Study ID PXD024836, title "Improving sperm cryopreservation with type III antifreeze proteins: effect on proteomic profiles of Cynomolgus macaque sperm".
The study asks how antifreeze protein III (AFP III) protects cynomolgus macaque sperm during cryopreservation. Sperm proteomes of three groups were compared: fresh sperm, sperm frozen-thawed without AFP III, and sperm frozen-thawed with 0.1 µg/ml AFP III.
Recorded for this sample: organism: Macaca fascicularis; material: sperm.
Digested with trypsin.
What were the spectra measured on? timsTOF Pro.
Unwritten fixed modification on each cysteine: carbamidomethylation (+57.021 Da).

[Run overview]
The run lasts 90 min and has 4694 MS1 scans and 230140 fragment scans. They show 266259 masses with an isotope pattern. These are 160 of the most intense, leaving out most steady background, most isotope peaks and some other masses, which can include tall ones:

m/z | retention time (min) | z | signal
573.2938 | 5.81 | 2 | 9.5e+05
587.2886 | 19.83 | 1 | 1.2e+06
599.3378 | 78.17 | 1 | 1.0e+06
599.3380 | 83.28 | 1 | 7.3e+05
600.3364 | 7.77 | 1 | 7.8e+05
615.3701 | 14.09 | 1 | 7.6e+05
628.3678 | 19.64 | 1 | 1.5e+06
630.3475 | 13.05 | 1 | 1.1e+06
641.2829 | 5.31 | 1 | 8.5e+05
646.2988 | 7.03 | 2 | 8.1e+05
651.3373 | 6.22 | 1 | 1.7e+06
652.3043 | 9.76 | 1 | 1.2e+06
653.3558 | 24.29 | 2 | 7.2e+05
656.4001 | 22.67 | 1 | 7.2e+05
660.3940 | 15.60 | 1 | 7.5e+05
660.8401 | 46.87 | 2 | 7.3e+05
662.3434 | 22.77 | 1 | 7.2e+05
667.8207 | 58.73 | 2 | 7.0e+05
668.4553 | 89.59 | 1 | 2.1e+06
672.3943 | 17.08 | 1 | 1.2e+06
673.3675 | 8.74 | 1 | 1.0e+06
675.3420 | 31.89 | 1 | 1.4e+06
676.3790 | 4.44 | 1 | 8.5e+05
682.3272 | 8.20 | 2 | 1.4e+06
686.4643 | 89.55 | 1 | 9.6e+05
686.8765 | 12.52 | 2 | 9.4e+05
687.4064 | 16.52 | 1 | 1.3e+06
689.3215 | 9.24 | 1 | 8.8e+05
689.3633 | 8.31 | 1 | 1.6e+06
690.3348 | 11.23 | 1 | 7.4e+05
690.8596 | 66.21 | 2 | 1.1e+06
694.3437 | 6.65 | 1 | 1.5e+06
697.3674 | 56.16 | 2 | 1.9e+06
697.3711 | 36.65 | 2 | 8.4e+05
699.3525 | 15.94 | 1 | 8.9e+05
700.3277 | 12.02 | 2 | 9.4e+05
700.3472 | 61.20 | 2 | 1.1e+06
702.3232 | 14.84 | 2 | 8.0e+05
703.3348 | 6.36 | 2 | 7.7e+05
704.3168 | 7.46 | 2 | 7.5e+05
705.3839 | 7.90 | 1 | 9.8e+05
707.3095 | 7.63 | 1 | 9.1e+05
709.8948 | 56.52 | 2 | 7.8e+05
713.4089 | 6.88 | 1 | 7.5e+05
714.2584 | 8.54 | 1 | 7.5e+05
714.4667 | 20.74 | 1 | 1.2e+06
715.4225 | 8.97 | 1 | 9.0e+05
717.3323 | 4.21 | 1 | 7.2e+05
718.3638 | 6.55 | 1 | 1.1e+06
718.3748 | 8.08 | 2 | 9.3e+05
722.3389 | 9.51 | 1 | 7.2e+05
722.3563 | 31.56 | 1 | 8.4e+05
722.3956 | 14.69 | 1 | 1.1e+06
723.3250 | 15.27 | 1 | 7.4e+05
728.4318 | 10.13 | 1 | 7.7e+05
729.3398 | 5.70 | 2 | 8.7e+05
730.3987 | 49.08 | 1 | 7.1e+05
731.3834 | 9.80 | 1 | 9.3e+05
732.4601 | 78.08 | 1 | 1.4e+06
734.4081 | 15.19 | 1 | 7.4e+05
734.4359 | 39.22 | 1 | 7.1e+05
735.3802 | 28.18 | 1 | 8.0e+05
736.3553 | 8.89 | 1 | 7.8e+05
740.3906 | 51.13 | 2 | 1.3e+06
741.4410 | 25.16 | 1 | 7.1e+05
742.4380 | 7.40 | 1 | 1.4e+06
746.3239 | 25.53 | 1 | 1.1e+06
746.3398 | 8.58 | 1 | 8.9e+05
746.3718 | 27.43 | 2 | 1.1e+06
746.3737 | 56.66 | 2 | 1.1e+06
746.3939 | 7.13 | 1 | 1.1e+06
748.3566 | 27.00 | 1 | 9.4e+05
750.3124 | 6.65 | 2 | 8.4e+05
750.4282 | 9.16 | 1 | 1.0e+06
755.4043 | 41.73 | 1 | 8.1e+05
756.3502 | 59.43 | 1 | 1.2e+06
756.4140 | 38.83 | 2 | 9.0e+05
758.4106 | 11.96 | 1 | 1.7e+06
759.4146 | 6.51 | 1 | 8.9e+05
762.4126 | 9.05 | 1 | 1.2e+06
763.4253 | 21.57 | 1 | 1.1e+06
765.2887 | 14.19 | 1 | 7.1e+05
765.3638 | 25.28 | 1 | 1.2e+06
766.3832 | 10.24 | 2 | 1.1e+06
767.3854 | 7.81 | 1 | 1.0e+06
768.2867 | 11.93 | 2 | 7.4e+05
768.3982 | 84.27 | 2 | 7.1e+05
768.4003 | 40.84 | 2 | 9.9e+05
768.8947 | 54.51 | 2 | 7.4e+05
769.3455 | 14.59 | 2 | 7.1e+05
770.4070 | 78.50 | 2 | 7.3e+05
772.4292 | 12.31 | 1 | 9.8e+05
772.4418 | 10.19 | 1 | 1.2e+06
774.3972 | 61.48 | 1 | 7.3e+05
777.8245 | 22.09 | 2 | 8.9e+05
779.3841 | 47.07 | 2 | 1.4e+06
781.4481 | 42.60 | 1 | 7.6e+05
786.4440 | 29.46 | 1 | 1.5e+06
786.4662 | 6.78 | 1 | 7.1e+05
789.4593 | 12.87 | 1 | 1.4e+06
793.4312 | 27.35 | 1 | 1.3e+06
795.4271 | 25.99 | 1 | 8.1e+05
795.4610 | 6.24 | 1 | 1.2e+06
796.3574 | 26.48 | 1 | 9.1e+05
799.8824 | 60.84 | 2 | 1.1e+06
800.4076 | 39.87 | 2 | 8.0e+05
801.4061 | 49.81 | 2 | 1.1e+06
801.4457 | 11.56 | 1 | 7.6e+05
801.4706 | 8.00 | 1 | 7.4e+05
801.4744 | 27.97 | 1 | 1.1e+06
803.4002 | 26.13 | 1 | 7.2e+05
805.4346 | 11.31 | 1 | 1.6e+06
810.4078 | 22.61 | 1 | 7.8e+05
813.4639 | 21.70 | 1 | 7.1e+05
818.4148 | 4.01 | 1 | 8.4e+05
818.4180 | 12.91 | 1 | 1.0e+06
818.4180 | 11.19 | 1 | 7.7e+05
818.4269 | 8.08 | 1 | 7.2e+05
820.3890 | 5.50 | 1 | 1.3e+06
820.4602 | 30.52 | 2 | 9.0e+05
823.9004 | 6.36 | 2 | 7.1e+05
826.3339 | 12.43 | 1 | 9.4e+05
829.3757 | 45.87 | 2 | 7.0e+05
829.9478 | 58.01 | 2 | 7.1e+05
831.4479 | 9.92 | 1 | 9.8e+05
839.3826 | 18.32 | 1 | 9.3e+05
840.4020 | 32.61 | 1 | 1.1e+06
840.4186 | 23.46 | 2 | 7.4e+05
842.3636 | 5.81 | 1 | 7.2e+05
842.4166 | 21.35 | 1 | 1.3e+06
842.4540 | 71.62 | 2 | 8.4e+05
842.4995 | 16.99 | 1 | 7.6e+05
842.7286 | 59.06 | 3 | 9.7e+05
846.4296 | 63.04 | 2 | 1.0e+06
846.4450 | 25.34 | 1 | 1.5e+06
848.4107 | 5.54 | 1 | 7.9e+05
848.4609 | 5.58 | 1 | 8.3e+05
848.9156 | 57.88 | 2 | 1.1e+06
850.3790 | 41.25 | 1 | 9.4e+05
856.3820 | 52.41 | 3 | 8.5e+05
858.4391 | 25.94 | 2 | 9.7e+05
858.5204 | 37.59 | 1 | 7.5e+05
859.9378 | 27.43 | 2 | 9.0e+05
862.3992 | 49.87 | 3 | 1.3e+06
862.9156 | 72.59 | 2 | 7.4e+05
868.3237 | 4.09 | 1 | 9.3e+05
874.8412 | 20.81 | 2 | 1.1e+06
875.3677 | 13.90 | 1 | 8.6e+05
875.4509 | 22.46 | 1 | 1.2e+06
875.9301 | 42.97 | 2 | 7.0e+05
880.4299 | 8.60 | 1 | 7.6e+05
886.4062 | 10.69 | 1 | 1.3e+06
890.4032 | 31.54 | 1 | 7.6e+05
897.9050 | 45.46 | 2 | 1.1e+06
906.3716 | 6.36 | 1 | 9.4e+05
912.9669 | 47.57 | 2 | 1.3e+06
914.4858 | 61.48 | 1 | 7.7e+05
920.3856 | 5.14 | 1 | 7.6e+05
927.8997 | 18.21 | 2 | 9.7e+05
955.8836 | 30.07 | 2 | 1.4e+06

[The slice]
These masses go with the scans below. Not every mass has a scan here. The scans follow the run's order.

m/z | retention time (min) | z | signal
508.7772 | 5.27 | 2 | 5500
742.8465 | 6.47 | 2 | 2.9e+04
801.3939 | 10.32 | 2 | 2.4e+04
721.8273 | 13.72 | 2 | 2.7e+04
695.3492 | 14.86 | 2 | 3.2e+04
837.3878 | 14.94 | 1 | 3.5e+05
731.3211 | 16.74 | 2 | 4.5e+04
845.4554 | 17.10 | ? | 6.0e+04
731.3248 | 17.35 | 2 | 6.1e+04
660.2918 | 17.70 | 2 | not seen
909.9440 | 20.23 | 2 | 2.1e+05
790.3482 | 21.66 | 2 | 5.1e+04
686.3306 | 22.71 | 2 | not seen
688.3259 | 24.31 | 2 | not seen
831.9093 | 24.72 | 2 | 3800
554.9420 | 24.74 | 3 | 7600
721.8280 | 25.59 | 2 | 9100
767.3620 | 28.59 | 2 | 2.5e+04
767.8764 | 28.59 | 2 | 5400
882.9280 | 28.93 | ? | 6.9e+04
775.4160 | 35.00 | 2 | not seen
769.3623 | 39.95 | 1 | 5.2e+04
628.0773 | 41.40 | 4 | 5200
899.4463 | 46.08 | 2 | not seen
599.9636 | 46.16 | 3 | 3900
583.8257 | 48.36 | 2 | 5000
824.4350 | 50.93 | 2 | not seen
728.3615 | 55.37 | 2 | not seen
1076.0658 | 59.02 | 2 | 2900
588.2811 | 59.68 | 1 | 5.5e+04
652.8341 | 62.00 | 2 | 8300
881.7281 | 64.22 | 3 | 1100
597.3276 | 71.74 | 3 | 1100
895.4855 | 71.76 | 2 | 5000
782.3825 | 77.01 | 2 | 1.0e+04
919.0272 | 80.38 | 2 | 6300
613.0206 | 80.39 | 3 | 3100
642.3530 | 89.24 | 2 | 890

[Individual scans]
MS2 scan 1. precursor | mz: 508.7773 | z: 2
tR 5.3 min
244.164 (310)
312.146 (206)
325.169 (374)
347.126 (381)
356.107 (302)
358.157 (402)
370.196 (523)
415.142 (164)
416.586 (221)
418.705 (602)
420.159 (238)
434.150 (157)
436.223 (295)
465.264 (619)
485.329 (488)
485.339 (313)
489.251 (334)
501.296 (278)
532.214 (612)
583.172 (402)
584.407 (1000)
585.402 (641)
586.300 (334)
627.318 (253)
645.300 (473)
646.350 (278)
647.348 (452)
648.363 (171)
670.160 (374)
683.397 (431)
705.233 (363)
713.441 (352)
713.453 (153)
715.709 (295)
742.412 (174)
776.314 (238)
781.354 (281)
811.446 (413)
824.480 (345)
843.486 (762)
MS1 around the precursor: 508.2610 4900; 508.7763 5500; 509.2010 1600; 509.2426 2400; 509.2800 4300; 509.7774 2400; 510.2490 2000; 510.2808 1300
Peak identities:
244.164 → y2
358.157 → int(EEV)
415.142 → b4-H2O
465.264 → y8++
485.339 → y4
532.214 → b5
584.407 → y5
645.300 → b6
713.453 → y6
824.480 → y7-H2O
Possible identities:
  SSEEVIKPK	almost certain

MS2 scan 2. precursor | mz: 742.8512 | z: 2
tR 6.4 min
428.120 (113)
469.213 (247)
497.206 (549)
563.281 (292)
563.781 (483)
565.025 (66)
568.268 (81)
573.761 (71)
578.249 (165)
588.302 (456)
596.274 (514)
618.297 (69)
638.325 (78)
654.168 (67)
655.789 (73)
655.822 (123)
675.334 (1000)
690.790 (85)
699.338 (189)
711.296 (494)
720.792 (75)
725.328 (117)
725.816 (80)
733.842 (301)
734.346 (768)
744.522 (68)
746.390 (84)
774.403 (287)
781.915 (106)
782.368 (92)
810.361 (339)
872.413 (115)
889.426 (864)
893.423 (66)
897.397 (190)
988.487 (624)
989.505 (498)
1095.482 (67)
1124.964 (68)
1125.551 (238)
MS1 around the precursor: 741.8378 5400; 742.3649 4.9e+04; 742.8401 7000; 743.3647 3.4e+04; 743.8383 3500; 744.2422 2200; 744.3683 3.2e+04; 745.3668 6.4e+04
Peak identities:
469.213 → a5
497.206 → b5
563.281 → y10++
588.302 → y5
596.274 → b6
618.297 → y11-H2O++
655.789 → b13++
655.822 → y12++
675.334 → y6
699.338 → y13++
711.296 → b7
733.842 → precursor-H2O++
734.346 → precursor-NH3++
774.403 → y7
782.368 → a8
810.361 → b8
872.413 → y8-NH3
889.426 → y8
897.397 → b9
988.487 → y9
1095.482 → b11
1125.551 → y10
Possible identities:
  SSGQHVDVSPTSQR	almost certain

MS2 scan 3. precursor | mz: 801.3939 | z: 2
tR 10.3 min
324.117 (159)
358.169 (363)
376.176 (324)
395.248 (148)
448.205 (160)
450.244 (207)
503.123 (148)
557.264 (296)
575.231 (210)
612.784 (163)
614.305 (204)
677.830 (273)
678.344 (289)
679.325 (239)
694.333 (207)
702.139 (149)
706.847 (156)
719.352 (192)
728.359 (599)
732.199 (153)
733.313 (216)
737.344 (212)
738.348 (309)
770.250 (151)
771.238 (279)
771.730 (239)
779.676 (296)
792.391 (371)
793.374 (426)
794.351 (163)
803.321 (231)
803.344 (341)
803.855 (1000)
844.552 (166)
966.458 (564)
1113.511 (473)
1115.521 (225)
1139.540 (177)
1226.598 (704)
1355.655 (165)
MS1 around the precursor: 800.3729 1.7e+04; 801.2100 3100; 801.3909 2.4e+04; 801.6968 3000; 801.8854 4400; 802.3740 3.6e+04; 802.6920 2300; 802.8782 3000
Peak identities:
358.169 → y3-H2O
376.176 → y3
448.205 → b9++
450.244 → b4
557.264 → b11++
677.830 → b13++
719.352 → b7-H2O
728.359 → b14++
737.344 → b7
792.391 → precursor-H2O++
794.351 → b8
966.458 → b10
1113.511 → b11
1226.598 → b12
Possible identities:
  SKPHSEAGTAFIQTQ	almost certain

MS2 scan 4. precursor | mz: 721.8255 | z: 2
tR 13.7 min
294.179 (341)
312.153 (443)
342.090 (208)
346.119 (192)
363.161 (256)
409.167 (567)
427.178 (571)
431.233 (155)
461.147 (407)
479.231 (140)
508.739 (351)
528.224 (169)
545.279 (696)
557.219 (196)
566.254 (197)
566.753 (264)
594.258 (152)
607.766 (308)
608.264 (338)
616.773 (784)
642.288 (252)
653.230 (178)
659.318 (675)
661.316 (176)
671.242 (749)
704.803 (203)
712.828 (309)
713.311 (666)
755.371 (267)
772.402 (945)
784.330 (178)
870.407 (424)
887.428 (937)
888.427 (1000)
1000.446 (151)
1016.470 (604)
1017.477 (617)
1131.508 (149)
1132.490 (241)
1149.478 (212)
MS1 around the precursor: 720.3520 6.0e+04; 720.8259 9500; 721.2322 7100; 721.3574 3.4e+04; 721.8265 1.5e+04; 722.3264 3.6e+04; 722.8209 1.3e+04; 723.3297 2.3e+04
Peak identities:
294.179 → y2
312.153 → b3
346.119 → int(TDE)
409.167 → b4-H2O
427.178 → b4
431.233 → y3
461.147 → int(TDED)
479.231 → int(LNNH)
508.739 → y8++
545.279 → y4
566.254 → y9++
566.753 → y9++ M+1
607.766 → y10-H2O++
608.264 → y10-NH3++
616.773 → y10++
642.288 → y5-NH3
653.230 → b6-H2O
659.318 → y5
671.242 → b6
712.828 → precursor-H2O++
713.311 → precursor-NH3++
755.371 → y6-NH3
772.402 → y6
784.330 → b7
870.407 → y7-NH3
887.428 → y7
888.427 → y7 M+1
1016.470 → y8
1017.477 → y8 M+1
1131.508 → y9
1149.478 → b10
Possible identities:
  E[Dehydrated]VTDEDLNNHFK	about even
  EVT[Dehydrated]DEDLNNHFK	less likely
Localization is not certain.

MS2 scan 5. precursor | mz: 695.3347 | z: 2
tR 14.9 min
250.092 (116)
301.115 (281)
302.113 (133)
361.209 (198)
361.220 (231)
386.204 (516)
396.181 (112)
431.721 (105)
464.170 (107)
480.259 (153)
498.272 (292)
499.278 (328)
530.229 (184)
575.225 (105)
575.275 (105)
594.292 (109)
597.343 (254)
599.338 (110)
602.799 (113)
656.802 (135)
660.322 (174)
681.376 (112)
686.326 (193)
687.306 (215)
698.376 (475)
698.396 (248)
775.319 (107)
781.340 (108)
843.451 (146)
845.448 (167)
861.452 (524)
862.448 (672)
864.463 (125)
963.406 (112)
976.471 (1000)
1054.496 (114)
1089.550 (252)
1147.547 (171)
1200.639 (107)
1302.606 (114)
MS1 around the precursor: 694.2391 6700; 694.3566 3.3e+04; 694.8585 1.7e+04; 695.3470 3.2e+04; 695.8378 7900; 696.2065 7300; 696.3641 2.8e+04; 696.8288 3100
Peak identities:
301.115 → b3
361.220 → y3
396.181 → b4-H2O
480.259 → y4-H2O
498.272 → y4
594.292 → y10-NH3++
597.343 → y5
602.799 → y10++
681.376 → y6-NH3
686.326 → precursor-H2O++
698.396 → y6
775.319 → b7-H2O
843.451 → y7-H2O
861.452 → y7
976.471 → y8
1089.550 → y9
Possible identities:
  ANN[Deamidated]IDYTVHSVR	highly likely
  AN[Deamidated]NIDYTVHSVR	less likely
Localization is not certain.

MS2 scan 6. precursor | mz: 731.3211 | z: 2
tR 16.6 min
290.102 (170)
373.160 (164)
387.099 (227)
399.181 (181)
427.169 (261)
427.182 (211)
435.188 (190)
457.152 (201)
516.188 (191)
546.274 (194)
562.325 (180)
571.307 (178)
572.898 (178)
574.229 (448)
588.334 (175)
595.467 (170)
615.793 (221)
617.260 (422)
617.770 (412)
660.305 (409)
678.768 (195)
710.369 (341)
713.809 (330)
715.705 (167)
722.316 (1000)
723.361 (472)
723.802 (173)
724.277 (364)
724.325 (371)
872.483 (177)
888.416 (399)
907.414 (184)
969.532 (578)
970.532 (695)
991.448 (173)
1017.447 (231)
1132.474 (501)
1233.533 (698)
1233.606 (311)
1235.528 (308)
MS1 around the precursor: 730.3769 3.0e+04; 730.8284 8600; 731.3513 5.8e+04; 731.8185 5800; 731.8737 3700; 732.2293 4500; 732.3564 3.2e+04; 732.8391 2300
Peak identities:
427.182 → b4-H2O
546.274 → y4
574.229 → b5
617.260 → y10++
660.305 → y5
722.316 → precursor-H2O++
888.416 → y7
1017.447 → y8
1132.474 → y9
1233.533 → y10
Possible identities:
  EVTDEDLNN[Deamidated]HFK	less likely
  EVTDEDLN[Deamidated]NHFK	less likely
Localization is not certain.

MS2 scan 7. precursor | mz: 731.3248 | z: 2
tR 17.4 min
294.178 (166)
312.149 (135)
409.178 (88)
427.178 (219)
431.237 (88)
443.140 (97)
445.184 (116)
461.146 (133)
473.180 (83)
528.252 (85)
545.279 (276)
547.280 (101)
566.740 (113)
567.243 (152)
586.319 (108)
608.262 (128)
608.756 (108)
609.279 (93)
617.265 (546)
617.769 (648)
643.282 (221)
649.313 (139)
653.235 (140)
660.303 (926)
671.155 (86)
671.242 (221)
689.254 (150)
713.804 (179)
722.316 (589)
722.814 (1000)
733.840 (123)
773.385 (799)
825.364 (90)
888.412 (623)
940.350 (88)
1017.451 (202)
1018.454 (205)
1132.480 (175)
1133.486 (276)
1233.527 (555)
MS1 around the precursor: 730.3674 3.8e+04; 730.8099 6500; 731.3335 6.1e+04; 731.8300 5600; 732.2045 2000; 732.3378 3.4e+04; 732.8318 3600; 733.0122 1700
Peak identities:
294.178 → y2
312.149 → b3-H2O
427.178 → b4-H2O
431.237 → y3
445.184 → b4
461.146 → int(TDED)
473.180 → int(DEDL)
528.252 → y4-NH3
545.279 → y4
566.740 → y9++
567.243 → y9++ M+1
608.262 → y10-H2O++
608.756 → y10-NH3++
617.265 → y10++
617.769 → y10++ M+1
643.282 → y5-NH3
660.303 → y5
671.242 → b6-H2O
689.254 → b6
722.316 → precursor-H2O++
722.814 → precursor-NH3++
773.385 → y6
888.412 → y7
1017.451 → y8
1018.454 → y8 M+1
1132.480 → y9
1233.527 → y10
Possible identities:
  EVTDEDLN[Deamidated]NHFK	highly likely

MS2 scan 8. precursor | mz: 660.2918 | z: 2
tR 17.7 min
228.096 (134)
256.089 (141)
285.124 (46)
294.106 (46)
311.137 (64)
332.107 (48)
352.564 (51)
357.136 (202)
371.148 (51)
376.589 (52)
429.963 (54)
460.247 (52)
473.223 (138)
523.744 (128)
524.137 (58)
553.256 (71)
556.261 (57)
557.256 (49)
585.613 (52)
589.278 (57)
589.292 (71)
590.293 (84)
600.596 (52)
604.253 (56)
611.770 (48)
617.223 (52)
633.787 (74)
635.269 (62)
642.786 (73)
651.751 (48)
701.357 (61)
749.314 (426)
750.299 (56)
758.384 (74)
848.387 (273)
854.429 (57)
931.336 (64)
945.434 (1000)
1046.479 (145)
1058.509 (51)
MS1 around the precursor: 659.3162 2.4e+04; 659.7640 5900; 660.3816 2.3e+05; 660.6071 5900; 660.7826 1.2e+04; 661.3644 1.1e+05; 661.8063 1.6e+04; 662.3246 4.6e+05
Peak identities:
256.089 → b3-H2O
357.136 → b4-H2O
460.247 → y4
473.223 → y8++
523.744 → y9++
553.256 → b6-H2O
589.292 → y5
749.314 → y6
848.387 → y7
945.434 → y8
1046.479 → y9
Possible identities:
  DGTTPVCEDIGR	almost certain

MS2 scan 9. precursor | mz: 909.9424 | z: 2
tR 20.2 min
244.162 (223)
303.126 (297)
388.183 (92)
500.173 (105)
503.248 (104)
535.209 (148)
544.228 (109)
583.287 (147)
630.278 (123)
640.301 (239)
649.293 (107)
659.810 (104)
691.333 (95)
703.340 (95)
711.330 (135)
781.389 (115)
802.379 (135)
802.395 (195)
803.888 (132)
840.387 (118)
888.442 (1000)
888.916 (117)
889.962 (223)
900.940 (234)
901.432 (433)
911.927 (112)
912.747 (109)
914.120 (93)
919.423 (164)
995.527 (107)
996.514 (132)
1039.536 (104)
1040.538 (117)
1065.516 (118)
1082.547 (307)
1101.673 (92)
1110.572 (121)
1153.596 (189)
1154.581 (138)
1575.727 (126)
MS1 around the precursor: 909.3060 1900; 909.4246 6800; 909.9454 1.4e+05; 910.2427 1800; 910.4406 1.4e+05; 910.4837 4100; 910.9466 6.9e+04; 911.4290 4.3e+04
Peak identities:
244.162 → y2
303.126 → b3
503.248 → b5
583.287 → y5
640.301 → y6
649.293 → b6-NH3
711.330 → y7
802.395 → y15++
900.940 → precursor-H2O++
901.432 → precursor-NH3++
995.527 → y9
1065.516 → y10-NH3
1082.547 → y10
1153.596 → y11
1575.727 → b15
Possible identities:
  SQSLSYASLK[Carbamyl]AGSHDPK	highly likely

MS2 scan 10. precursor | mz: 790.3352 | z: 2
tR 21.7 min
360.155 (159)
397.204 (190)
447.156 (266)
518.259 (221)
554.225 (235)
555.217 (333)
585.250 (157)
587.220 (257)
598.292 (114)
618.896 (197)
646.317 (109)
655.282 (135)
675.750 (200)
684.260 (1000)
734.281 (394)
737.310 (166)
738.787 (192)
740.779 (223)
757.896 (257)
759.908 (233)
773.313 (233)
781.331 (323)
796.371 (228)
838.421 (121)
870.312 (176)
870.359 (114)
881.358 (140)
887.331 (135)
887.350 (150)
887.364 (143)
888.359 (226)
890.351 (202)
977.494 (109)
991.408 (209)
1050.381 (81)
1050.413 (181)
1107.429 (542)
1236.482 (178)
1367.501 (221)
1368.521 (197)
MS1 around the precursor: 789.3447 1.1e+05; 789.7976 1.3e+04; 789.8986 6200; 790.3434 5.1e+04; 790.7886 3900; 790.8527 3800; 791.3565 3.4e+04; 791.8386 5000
Peak identities:
360.155 → int(VME)
554.225 → y8++
675.750 → y10-NH3++
684.260 → y10++
773.313 → y5
781.331 → precursor-H2O++
870.312 → y6-NH3
887.364 → y6
1050.413 → y7
1107.429 → y8
1236.482 → y9
1367.501 → y10
Possible identities:
  LVMEGYNWCHDR	almost certain

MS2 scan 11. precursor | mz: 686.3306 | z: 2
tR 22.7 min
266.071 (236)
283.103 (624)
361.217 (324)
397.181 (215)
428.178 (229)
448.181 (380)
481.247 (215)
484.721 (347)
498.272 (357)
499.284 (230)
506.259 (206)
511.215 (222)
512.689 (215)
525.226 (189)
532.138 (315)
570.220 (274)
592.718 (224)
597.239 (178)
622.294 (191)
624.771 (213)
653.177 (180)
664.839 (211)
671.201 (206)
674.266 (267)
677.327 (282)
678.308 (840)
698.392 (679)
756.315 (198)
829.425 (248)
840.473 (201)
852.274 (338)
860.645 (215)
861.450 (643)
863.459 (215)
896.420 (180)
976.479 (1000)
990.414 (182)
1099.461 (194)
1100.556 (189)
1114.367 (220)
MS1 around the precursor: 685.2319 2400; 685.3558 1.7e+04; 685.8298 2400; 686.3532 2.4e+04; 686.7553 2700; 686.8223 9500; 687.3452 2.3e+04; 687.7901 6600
Peak identities:
266.071 → b3-NH3
283.103 → b3
361.217 → y3
481.247 → y4-NH3
498.272 → y4
511.215 → b5
674.266 → b6
677.327 → precursor-H2O++
698.392 → y6
861.450 → y7
976.479 → y8
Possible identities:
  AN[Ammonia-loss]NIDYTVHSVR	less likely
  ANN[Ammonia-loss]IDYTVHSVR	less likely
Localization is not certain.

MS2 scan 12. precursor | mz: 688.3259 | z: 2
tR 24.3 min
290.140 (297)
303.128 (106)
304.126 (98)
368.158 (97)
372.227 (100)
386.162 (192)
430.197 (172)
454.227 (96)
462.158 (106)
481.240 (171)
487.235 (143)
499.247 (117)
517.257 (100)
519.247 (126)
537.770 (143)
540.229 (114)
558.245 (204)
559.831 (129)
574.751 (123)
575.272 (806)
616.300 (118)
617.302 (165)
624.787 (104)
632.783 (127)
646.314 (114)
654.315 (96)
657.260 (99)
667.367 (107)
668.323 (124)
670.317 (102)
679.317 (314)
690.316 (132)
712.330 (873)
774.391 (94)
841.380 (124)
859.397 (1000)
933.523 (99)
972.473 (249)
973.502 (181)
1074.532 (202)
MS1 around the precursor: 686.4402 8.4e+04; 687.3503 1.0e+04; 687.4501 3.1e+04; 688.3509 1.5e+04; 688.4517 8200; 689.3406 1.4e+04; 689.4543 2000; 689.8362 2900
Peak identities:
290.140 → y2
303.128 → b4
386.162 → b5-H2O
430.197 → y7++
499.247 → b6-H2O
517.257 → b6
558.245 → y5-NH3
575.272 → y5
616.300 → y11++
646.314 → b7-H2O
679.317 → precursor-H2O++
712.330 → y6
841.380 → y7-H2O
859.397 → y7
972.473 → y8
Possible identities:
  SGGTTLFHGLDDR	almost certain

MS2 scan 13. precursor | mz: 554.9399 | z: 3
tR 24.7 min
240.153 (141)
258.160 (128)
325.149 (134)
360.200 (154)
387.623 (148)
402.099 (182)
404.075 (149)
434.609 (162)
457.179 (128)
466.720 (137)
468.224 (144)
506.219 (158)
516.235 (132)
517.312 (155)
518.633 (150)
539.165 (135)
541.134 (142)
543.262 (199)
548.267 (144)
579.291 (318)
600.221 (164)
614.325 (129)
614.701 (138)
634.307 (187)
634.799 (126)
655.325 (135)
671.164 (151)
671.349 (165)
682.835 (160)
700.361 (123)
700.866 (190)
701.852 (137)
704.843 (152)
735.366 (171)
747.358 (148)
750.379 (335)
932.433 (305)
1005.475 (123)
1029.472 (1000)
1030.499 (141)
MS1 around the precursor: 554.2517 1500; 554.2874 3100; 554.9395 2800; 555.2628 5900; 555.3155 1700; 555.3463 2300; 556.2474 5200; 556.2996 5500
Peak identities:
466.720 → y7++
579.291 → y9++
614.325 → y4
634.307 → y10-H2O++
634.799 → y10-NH3++
671.349 → y5
750.379 → y12++
932.433 → y7
1029.472 → y8
Possible identities:
  YTLQKPTCGYLYR	almost certain

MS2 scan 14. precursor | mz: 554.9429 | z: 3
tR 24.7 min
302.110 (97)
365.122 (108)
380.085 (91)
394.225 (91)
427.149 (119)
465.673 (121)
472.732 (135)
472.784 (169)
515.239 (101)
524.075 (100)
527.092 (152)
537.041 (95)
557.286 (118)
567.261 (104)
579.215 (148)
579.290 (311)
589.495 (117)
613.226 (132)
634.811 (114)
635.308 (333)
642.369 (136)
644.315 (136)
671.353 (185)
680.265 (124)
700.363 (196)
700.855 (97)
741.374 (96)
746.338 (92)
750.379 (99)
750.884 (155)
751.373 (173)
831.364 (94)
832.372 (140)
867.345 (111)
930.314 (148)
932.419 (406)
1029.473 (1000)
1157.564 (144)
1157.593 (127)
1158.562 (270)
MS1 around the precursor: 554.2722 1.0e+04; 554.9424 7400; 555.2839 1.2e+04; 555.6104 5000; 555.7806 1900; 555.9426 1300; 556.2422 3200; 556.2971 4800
Same precursor as scan 13 and at about the same time. The peaks in common include scan 13's y7, y8, y9++ and y12++.
Peak identities:
515.239 → y8++
579.215 → int(PTCGY)
579.290 → y9++
741.374 → y12-H2O++
750.379 → y12++
750.884 → y12++ M+1
932.419 → y7
1029.473 → y8
1157.564 → y9
Possible identities:
  YTLQKPTCGYLYR	highly likely

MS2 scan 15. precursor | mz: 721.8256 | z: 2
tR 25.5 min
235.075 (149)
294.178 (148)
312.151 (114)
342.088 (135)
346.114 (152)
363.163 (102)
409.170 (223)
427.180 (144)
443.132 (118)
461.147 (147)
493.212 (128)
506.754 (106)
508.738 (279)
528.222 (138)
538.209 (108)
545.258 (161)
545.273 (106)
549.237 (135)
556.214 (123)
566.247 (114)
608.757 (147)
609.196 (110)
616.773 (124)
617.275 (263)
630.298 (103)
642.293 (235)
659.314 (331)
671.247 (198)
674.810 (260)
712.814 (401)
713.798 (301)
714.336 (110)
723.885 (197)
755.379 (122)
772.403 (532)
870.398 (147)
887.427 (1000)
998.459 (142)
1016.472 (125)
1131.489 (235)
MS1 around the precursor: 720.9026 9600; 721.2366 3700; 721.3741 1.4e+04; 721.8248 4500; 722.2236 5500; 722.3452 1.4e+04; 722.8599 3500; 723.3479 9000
Peak identities:
294.178 → y2
312.151 → b3
409.170 → b4-H2O
427.180 → b4
461.147 → int(TDED)
508.738 → y8++
528.222 → a5
538.209 → b5-H2O
545.273 → y4
556.214 → b5
566.247 → y9++
616.773 → y10++
642.293 → y5-NH3
659.314 → y5
671.247 → b6
712.814 → precursor-H2O++
755.379 → y6-NH3
772.403 → y6
870.398 → y7-NH3
887.427 → y7
998.459 → y8-H2O
1016.472 → y8
1131.489 → y9
Possible identities:
  [Glu->pyro-Glu]-EVTDEDLNNHFK	more likely than not

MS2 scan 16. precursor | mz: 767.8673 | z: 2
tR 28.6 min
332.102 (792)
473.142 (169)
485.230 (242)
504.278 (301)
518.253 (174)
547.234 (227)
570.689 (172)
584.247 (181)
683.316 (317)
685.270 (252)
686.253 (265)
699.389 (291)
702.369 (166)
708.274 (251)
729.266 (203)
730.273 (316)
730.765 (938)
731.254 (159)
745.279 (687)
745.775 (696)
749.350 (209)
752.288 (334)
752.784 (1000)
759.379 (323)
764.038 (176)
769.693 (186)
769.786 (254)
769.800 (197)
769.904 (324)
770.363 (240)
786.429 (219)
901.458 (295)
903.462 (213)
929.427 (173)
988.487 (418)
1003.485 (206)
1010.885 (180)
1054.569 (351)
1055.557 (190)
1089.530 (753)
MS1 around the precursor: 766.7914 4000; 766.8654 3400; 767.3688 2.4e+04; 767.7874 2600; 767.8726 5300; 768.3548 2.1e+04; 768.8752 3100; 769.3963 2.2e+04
Peak identities:
786.429 → y7
901.458 → y8
988.487 → y9
1089.530 → y10
Possible identities:
  SDELTSDSPVQDIK picked at isotope +1	highly likely

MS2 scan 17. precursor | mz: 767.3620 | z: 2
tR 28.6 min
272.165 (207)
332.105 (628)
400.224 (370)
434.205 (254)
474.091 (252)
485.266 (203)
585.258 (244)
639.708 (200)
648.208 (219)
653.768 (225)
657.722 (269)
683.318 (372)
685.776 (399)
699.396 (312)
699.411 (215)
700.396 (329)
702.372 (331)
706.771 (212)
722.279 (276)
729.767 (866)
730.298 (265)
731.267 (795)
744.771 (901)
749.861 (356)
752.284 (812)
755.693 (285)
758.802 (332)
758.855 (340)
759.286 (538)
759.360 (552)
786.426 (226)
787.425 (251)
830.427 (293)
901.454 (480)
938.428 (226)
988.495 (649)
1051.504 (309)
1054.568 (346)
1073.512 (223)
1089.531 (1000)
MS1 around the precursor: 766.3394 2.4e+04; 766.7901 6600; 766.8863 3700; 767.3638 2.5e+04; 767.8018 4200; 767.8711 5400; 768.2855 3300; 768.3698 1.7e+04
Peak identities:
332.105 → b3
485.266 → y4-H2O
699.396 → y6
758.855 → precursor-NH3++
759.360 → precursor-NH3++ M+1
786.426 → y7
901.454 → y8
988.495 → y9
1089.531 → y10
Possible identities:
  SDELTSDSPVQDIK	highly likely

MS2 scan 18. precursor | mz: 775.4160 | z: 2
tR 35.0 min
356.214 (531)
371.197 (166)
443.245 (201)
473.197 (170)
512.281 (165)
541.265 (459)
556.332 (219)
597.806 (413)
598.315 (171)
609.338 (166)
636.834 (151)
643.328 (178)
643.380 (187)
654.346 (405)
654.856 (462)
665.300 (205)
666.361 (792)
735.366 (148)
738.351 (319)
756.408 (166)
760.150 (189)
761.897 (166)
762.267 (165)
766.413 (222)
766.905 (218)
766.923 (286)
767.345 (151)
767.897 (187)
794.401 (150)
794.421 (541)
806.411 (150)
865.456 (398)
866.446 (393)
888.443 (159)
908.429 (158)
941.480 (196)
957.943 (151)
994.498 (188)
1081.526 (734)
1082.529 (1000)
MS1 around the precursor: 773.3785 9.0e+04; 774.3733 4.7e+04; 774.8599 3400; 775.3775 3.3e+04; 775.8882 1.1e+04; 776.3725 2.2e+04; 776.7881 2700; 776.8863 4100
Peak identities:
356.214 → b3
443.245 → int(LLSE)
512.281 → y4
541.265 → y10++
556.332 → b5
597.806 → y11++
609.338 → y5
654.346 → y12++
666.361 → y6
756.408 → b7
766.413 → precursor-H2O++
766.905 → precursor-NH3++
794.421 → y7
865.456 → y8
866.446 → b8-H2O
941.480 → b9
994.498 → y9
1081.526 → y10
Possible identities:
  ELLLSEAQGPLSHR	almost certain

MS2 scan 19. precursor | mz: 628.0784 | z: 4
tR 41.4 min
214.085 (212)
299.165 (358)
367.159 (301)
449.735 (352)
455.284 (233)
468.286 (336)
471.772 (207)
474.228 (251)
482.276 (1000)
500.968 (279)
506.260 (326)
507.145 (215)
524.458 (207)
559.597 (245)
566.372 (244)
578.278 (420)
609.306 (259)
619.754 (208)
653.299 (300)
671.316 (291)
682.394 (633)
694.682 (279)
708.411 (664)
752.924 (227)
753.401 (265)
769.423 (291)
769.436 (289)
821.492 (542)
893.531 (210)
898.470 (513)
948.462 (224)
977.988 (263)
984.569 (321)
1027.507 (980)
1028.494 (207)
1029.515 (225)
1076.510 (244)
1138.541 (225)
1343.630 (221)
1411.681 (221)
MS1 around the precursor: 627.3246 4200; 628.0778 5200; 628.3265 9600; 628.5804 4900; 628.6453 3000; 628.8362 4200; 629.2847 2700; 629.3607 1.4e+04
Peak identities:
299.165 → b3
449.735 → y8++
482.276 → y4
578.278 → y10++
671.316 → y12++
682.394 → b6
769.436 → y7
898.470 → y8
1027.507 → y9
1138.541 → y10-NH3
Possible identities:
  AINLNRPILYGEQEESTVHIGR	highly likely

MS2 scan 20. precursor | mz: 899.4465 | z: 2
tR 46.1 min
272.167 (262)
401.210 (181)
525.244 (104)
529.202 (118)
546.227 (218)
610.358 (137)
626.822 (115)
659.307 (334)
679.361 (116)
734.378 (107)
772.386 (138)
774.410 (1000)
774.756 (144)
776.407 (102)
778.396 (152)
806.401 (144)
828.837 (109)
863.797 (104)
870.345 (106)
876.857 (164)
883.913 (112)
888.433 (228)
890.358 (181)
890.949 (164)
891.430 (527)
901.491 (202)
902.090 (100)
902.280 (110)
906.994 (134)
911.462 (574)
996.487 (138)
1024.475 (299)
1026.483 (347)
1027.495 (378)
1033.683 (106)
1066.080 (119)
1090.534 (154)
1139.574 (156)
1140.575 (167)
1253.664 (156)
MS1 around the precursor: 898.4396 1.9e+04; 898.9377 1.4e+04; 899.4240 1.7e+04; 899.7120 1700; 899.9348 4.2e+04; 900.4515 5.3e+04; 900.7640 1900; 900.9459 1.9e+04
Peak identities:
272.167 → y2
401.210 → y3
529.202 → b5-NH3
546.227 → b5
626.822 → y10++
659.307 → b6
734.378 → y12++
772.386 → b7
774.410 → y6
806.401 → y14++
911.462 → y7
1024.475 → b9
1026.483 → y8
1027.495 → y8 M+1
1139.574 → y9
1140.575 → y9 M+1
Possible identities:
  WGSSQLIDHPYLEPR	almost certain

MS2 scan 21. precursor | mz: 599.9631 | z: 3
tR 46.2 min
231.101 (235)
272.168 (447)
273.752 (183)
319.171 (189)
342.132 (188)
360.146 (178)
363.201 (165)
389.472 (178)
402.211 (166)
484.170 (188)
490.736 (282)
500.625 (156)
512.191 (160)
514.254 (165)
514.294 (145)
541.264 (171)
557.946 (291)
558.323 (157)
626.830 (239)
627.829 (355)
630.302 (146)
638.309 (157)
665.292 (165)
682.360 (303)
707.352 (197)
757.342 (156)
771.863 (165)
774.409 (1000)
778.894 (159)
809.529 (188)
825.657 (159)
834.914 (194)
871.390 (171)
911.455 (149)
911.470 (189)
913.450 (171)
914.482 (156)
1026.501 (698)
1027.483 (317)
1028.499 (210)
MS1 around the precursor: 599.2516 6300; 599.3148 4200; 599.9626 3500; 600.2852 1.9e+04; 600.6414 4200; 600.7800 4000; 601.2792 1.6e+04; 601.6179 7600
Same neutral mass as scan 20, at another charge and at about the same time. Shared peaks include that scan's y2, y6, y7, y8 and y10++.
Peak identities:
272.168 → y2
360.146 → int(GSSQ)
514.294 → y4
626.830 → y10++
682.360 → y11-NH3++
774.409 → y6
911.470 → y7
1026.501 → y8
Possible identities:
  WGSSQLIDHPYLEPR	highly likely

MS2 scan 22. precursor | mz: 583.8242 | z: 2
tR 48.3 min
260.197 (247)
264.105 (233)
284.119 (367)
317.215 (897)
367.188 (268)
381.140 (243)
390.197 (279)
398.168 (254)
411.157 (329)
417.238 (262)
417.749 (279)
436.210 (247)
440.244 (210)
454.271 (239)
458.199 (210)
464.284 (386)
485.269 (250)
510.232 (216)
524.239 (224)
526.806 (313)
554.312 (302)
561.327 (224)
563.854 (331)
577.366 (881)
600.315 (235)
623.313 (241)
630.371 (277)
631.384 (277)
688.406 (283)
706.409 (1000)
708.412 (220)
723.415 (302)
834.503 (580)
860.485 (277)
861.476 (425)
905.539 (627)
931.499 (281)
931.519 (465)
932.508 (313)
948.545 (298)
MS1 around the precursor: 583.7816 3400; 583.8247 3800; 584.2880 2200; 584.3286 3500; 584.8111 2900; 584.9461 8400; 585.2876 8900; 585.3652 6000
Peak identities: none made
Possible identities: no confident match

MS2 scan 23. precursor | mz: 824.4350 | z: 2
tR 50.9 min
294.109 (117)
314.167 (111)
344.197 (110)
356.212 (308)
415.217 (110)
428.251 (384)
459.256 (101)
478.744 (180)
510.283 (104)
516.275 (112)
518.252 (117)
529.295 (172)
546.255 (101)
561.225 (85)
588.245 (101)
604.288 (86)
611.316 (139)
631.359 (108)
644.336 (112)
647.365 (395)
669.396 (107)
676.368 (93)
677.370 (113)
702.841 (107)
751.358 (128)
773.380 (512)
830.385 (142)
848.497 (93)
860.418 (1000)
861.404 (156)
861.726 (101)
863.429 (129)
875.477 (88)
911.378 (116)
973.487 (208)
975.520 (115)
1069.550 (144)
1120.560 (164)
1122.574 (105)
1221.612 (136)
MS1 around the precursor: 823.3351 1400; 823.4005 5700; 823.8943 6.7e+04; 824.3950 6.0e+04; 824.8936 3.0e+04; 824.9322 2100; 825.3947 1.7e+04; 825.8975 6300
Peak identities:
314.167 → int(LEA)
356.212 → b3
415.217 → int(LEAT)
459.256 → y4
478.744 → y9-NH3++
510.283 → b5-H2O
611.316 → y11++
702.841 → y13-NH3++
773.380 → y7
860.418 → y8
875.477 → b8
973.487 → y9
1120.560 → y10
1221.612 → y11
Possible identities:
  LLEATFLSNEAANVR	highly likely

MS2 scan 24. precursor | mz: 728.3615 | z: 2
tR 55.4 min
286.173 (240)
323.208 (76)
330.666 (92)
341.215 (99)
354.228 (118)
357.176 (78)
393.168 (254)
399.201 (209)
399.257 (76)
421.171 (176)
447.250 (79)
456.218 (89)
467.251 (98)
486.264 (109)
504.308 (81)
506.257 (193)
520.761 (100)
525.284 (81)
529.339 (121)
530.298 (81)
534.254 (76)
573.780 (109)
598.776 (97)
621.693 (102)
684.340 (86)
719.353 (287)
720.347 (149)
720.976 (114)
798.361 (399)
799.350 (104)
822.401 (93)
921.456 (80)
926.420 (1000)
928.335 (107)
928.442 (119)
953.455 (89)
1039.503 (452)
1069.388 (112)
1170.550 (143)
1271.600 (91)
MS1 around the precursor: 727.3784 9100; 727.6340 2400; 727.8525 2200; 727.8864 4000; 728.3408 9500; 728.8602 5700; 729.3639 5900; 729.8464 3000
Peak identities:
286.173 → b3
399.201 → b4-H2O
421.171 → int(GAYE)
506.257 → y4
530.298 → b5
684.340 → y12-NH3++
719.353 → precursor-H2O++
798.361 → y6
926.420 → y8
1039.503 → y9
1170.550 → y10
1271.600 → y11
Possible identities:
  ALTMIGAYEIMDK	almost certain

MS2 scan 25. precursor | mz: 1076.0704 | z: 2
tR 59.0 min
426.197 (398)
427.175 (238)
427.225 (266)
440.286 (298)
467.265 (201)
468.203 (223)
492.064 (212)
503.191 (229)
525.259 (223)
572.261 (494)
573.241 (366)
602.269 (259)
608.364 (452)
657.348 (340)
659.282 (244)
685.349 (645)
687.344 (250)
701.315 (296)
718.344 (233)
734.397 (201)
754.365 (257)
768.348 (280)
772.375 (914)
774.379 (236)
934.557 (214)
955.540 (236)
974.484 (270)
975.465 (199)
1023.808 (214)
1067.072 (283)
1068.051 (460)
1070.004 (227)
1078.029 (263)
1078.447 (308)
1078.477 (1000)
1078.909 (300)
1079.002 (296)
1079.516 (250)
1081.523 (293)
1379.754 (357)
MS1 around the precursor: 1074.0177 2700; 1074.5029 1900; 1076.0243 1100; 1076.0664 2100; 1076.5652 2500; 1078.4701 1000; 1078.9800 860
Peak identities:
426.197 → b4-H2O
427.175 → b4-NH3
440.286 → y4
572.261 → b5
608.364 → y6
657.348 → a6
685.349 → b6
754.365 → b7-H2O
772.375 → b7
934.557 → y9
1067.072 → precursor-H2O++
1379.754 → y13
Possible identities:
  DQSLQLSPGQYNVLPAPVPK	highly likely

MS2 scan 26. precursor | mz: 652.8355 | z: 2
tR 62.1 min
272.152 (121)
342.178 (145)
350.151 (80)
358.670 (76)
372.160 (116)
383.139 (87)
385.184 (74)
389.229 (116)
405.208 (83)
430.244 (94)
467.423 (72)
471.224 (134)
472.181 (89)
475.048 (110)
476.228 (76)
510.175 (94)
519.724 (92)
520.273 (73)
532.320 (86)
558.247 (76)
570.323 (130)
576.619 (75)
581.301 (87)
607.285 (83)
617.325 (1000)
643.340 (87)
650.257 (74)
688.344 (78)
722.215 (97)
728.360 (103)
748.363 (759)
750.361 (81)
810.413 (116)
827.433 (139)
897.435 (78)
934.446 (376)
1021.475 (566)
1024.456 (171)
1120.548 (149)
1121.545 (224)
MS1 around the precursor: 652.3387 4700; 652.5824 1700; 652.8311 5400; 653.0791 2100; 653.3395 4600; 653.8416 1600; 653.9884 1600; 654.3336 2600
Peak identities:
389.229 → y3
471.224 → int(PMLE)
520.273 → y4
617.325 → y5
688.344 → b6
748.363 → y6
934.446 → y7
1021.475 → y8
1120.548 → y9
Possible identities:
  LAVSWMPMLEK	almost certain

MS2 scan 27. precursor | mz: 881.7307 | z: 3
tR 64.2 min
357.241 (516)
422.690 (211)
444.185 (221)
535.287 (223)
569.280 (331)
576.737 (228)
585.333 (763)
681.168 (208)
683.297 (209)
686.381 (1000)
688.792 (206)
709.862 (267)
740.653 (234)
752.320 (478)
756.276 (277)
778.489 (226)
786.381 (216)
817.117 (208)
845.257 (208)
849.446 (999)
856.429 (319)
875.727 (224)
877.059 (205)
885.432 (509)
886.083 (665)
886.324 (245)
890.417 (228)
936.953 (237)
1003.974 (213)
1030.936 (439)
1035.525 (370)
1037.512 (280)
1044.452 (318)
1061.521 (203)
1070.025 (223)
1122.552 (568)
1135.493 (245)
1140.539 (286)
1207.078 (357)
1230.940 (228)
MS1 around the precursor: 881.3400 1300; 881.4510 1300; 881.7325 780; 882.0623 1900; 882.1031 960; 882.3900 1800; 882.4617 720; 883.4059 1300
Peak identities:
357.241 → y3
585.333 → y5
686.381 → y6
752.320 → b13-H2O++
786.381 → b7
849.446 → y7
875.727 → precursor-H2O+++
1035.525 → y8
1044.452 → b9
1122.552 → y9
Possible identities:
  SKEPCIAEEVCSMSWYTPMPIK	highly likely

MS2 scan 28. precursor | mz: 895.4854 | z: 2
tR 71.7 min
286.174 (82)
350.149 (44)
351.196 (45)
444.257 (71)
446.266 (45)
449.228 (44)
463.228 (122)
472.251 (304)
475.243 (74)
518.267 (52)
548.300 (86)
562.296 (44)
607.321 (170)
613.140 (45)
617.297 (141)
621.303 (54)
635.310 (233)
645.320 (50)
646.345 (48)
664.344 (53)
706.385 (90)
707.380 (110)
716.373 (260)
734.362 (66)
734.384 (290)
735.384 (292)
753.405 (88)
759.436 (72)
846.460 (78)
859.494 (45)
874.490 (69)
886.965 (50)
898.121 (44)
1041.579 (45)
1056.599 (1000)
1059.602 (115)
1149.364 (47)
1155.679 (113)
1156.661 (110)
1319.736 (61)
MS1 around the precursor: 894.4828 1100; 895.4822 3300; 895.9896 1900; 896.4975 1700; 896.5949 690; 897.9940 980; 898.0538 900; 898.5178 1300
Peak identities:
286.174 → b3
350.149 → int(WY)
444.257 → a4
463.228 → int(LWY)
472.251 → b4
475.243 → y4
562.296 → int(LWYV)
607.321 → a5
617.297 → b5-H2O
635.310 → b5
646.345 → y5
706.385 → b12-H2O++
716.373 → b6-H2O
734.384 → b6
759.436 → y6
846.460 → y7
886.965 → precursor-NH3++
1056.599 → y9
1155.679 → y10
Possible identities:
  ATLWYVPLSLK[Carbamyl]NVDK	highly likely

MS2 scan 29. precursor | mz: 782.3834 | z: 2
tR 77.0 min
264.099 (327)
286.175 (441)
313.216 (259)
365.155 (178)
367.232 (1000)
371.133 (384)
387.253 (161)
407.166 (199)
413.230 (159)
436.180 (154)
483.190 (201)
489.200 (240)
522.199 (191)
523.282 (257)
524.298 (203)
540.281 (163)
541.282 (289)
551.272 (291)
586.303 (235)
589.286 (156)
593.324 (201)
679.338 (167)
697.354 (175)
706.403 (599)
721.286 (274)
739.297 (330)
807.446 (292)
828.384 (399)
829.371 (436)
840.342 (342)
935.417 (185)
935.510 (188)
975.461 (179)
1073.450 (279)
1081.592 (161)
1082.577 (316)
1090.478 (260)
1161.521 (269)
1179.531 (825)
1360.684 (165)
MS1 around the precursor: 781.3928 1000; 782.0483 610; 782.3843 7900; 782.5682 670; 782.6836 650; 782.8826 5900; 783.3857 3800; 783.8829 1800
Peak identities:
286.175 → b3
367.232 → b4-H2O
483.190 → y4
522.199 → int(QMFD)
593.324 → b6-H2O
706.403 → b7-H2O
721.286 → y6-H2O
739.297 → y6
807.446 → b8-H2O
840.342 → y7
935.417 → y8-H2O
935.510 → b9-H2O
1081.592 → b10
1161.521 → y10-H2O
1179.531 → y10
Possible identities:
  ALTVPELTQQMFDA	highly likely

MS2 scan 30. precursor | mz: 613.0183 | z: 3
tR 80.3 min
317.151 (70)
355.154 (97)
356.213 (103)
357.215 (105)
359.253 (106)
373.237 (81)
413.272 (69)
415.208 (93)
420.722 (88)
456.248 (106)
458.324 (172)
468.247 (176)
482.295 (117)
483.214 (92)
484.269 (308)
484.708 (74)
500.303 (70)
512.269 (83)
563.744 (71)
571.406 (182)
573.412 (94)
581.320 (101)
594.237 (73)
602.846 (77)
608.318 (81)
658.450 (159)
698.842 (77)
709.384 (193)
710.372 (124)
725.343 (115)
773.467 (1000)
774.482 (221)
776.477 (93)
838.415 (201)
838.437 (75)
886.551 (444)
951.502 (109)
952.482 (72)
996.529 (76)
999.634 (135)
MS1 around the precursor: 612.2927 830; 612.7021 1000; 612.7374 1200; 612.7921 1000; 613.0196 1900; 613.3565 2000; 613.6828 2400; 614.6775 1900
Peak identities:
355.154 → int(EQP)
356.213 → b3
413.272 → int(SIVL)
458.324 → y4
483.214 → int(EQPQ)
484.269 → b4
571.406 → y5
581.320 → b5
658.450 → y6
709.384 → b6
773.467 → y7
838.415 → b7
886.551 → y8
951.502 → b8
999.634 → y9
Possible identities:
  ILEQPQELLDSIVLVK	almost certain

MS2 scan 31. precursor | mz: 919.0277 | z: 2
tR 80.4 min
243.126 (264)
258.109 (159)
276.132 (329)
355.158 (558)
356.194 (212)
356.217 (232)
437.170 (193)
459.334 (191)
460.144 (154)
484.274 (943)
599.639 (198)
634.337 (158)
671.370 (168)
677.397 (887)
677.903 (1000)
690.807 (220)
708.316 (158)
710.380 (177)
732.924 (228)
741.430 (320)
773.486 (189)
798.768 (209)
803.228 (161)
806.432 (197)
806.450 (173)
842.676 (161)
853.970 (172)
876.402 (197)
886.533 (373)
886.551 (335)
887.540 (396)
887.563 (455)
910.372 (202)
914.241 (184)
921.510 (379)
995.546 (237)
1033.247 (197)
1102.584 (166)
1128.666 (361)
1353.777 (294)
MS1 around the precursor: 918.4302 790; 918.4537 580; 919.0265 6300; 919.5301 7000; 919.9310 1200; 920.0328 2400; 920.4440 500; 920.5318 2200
The same neutral mass as scan 30, in a different charge state and at about the same time. Shared peaks include that scan's b3, b4 and y8.
Peak identities:
355.158 → int(EQP)
356.217 → b3
484.274 → b4
677.397 → y12++
677.903 → y12++ M+1
732.924 → y13-NH3++
741.430 → y13++
773.486 → y7
853.970 → y15-NH3++
886.551 → y8
1128.666 → y10
1353.777 → y12
Possible identities:
  ILEQPQELLDSIVLVK	highly likely

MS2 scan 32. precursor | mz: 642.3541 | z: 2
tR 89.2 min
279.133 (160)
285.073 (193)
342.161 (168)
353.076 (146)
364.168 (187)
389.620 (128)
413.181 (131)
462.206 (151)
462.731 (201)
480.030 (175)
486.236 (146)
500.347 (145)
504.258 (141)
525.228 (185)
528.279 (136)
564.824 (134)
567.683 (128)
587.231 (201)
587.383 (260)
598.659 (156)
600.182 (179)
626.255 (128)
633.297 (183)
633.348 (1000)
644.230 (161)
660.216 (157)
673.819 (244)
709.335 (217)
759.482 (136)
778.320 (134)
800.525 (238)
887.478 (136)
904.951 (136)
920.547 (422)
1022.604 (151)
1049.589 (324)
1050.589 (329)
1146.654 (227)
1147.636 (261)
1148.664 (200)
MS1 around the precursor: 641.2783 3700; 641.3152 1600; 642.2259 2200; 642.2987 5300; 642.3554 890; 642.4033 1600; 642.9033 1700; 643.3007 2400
Peak identities:
364.168 → b3
500.347 → y4
564.824 → y10-H2O++
587.383 → y5
633.348 → precursor-H2O++
920.547 → y8
1049.589 → y9
1050.589 → y9 M+1
1146.654 → y10
Possible identities:
  HPEYAVSVLLR	almost certain

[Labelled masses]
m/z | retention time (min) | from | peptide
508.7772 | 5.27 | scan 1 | SSEEVIKPK
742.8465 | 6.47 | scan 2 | SSGQHVDVSPTSQR
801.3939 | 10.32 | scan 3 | SKPHSEAGTAFIQTQ
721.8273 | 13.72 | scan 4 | E[Dehydrated]VTDEDLNNHFK (site uncertain)
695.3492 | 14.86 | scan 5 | ANN[Deamidated]IDYTVHSVR (site uncertain)
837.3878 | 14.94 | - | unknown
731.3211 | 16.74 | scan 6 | EVTDEDLNN[Deamidated]HFK (only a guess)
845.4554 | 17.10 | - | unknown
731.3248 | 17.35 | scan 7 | EVTDEDLN[Deamidated]NHFK
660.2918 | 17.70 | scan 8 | DGTTPVCEDIGR
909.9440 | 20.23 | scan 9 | SQSLSYASLK[Carbamyl]AGSHDPK
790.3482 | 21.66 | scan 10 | LVMEGYNWCHDR
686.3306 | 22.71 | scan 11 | AN[Ammonia-loss]NIDYTVHSVR (only a guess)
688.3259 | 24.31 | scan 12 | SGGTTLFHGLDDR
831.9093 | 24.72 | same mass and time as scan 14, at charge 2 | YTLQKPTCGYLYR
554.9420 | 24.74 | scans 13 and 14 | YTLQKPTCGYLYR
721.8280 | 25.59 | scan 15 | [Glu->pyro-Glu]-EVTDEDLNNHFK (uncertain)
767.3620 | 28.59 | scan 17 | SDELTSDSPVQDIK
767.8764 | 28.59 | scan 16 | SDELTSDSPVQDIK picked at isotope +1
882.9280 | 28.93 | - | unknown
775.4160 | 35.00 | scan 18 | ELLLSEAQGPLSHR
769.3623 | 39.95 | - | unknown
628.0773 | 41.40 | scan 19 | AINLNRPILYGEQEESTVHIGR
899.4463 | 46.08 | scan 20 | WGSSQLIDHPYLEPR
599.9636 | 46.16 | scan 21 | WGSSQLIDHPYLEPR
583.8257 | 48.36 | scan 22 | unknown
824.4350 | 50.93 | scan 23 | LLEATFLSNEAANVR
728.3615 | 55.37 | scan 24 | ALTMIGAYEIMDK
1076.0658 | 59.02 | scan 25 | DQSLQLSPGQYNVLPAPVPK
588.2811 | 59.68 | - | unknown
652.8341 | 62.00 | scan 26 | LAVSWMPMLEK
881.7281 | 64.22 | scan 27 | SKEPCIAEEVCSMSWYTPMPIK
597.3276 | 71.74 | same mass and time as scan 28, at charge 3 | ATLWYVPLSLK[Carbamyl]NVDK
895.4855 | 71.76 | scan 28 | ATLWYVPLSLK[Carbamyl]NVDK
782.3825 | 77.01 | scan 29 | ALTVPELTQQMFDA
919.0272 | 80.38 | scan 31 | ILEQPQELLDSIVLVK
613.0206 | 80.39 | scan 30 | ILEQPQELLDSIVLVK
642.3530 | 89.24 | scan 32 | HPEYAVSVLLR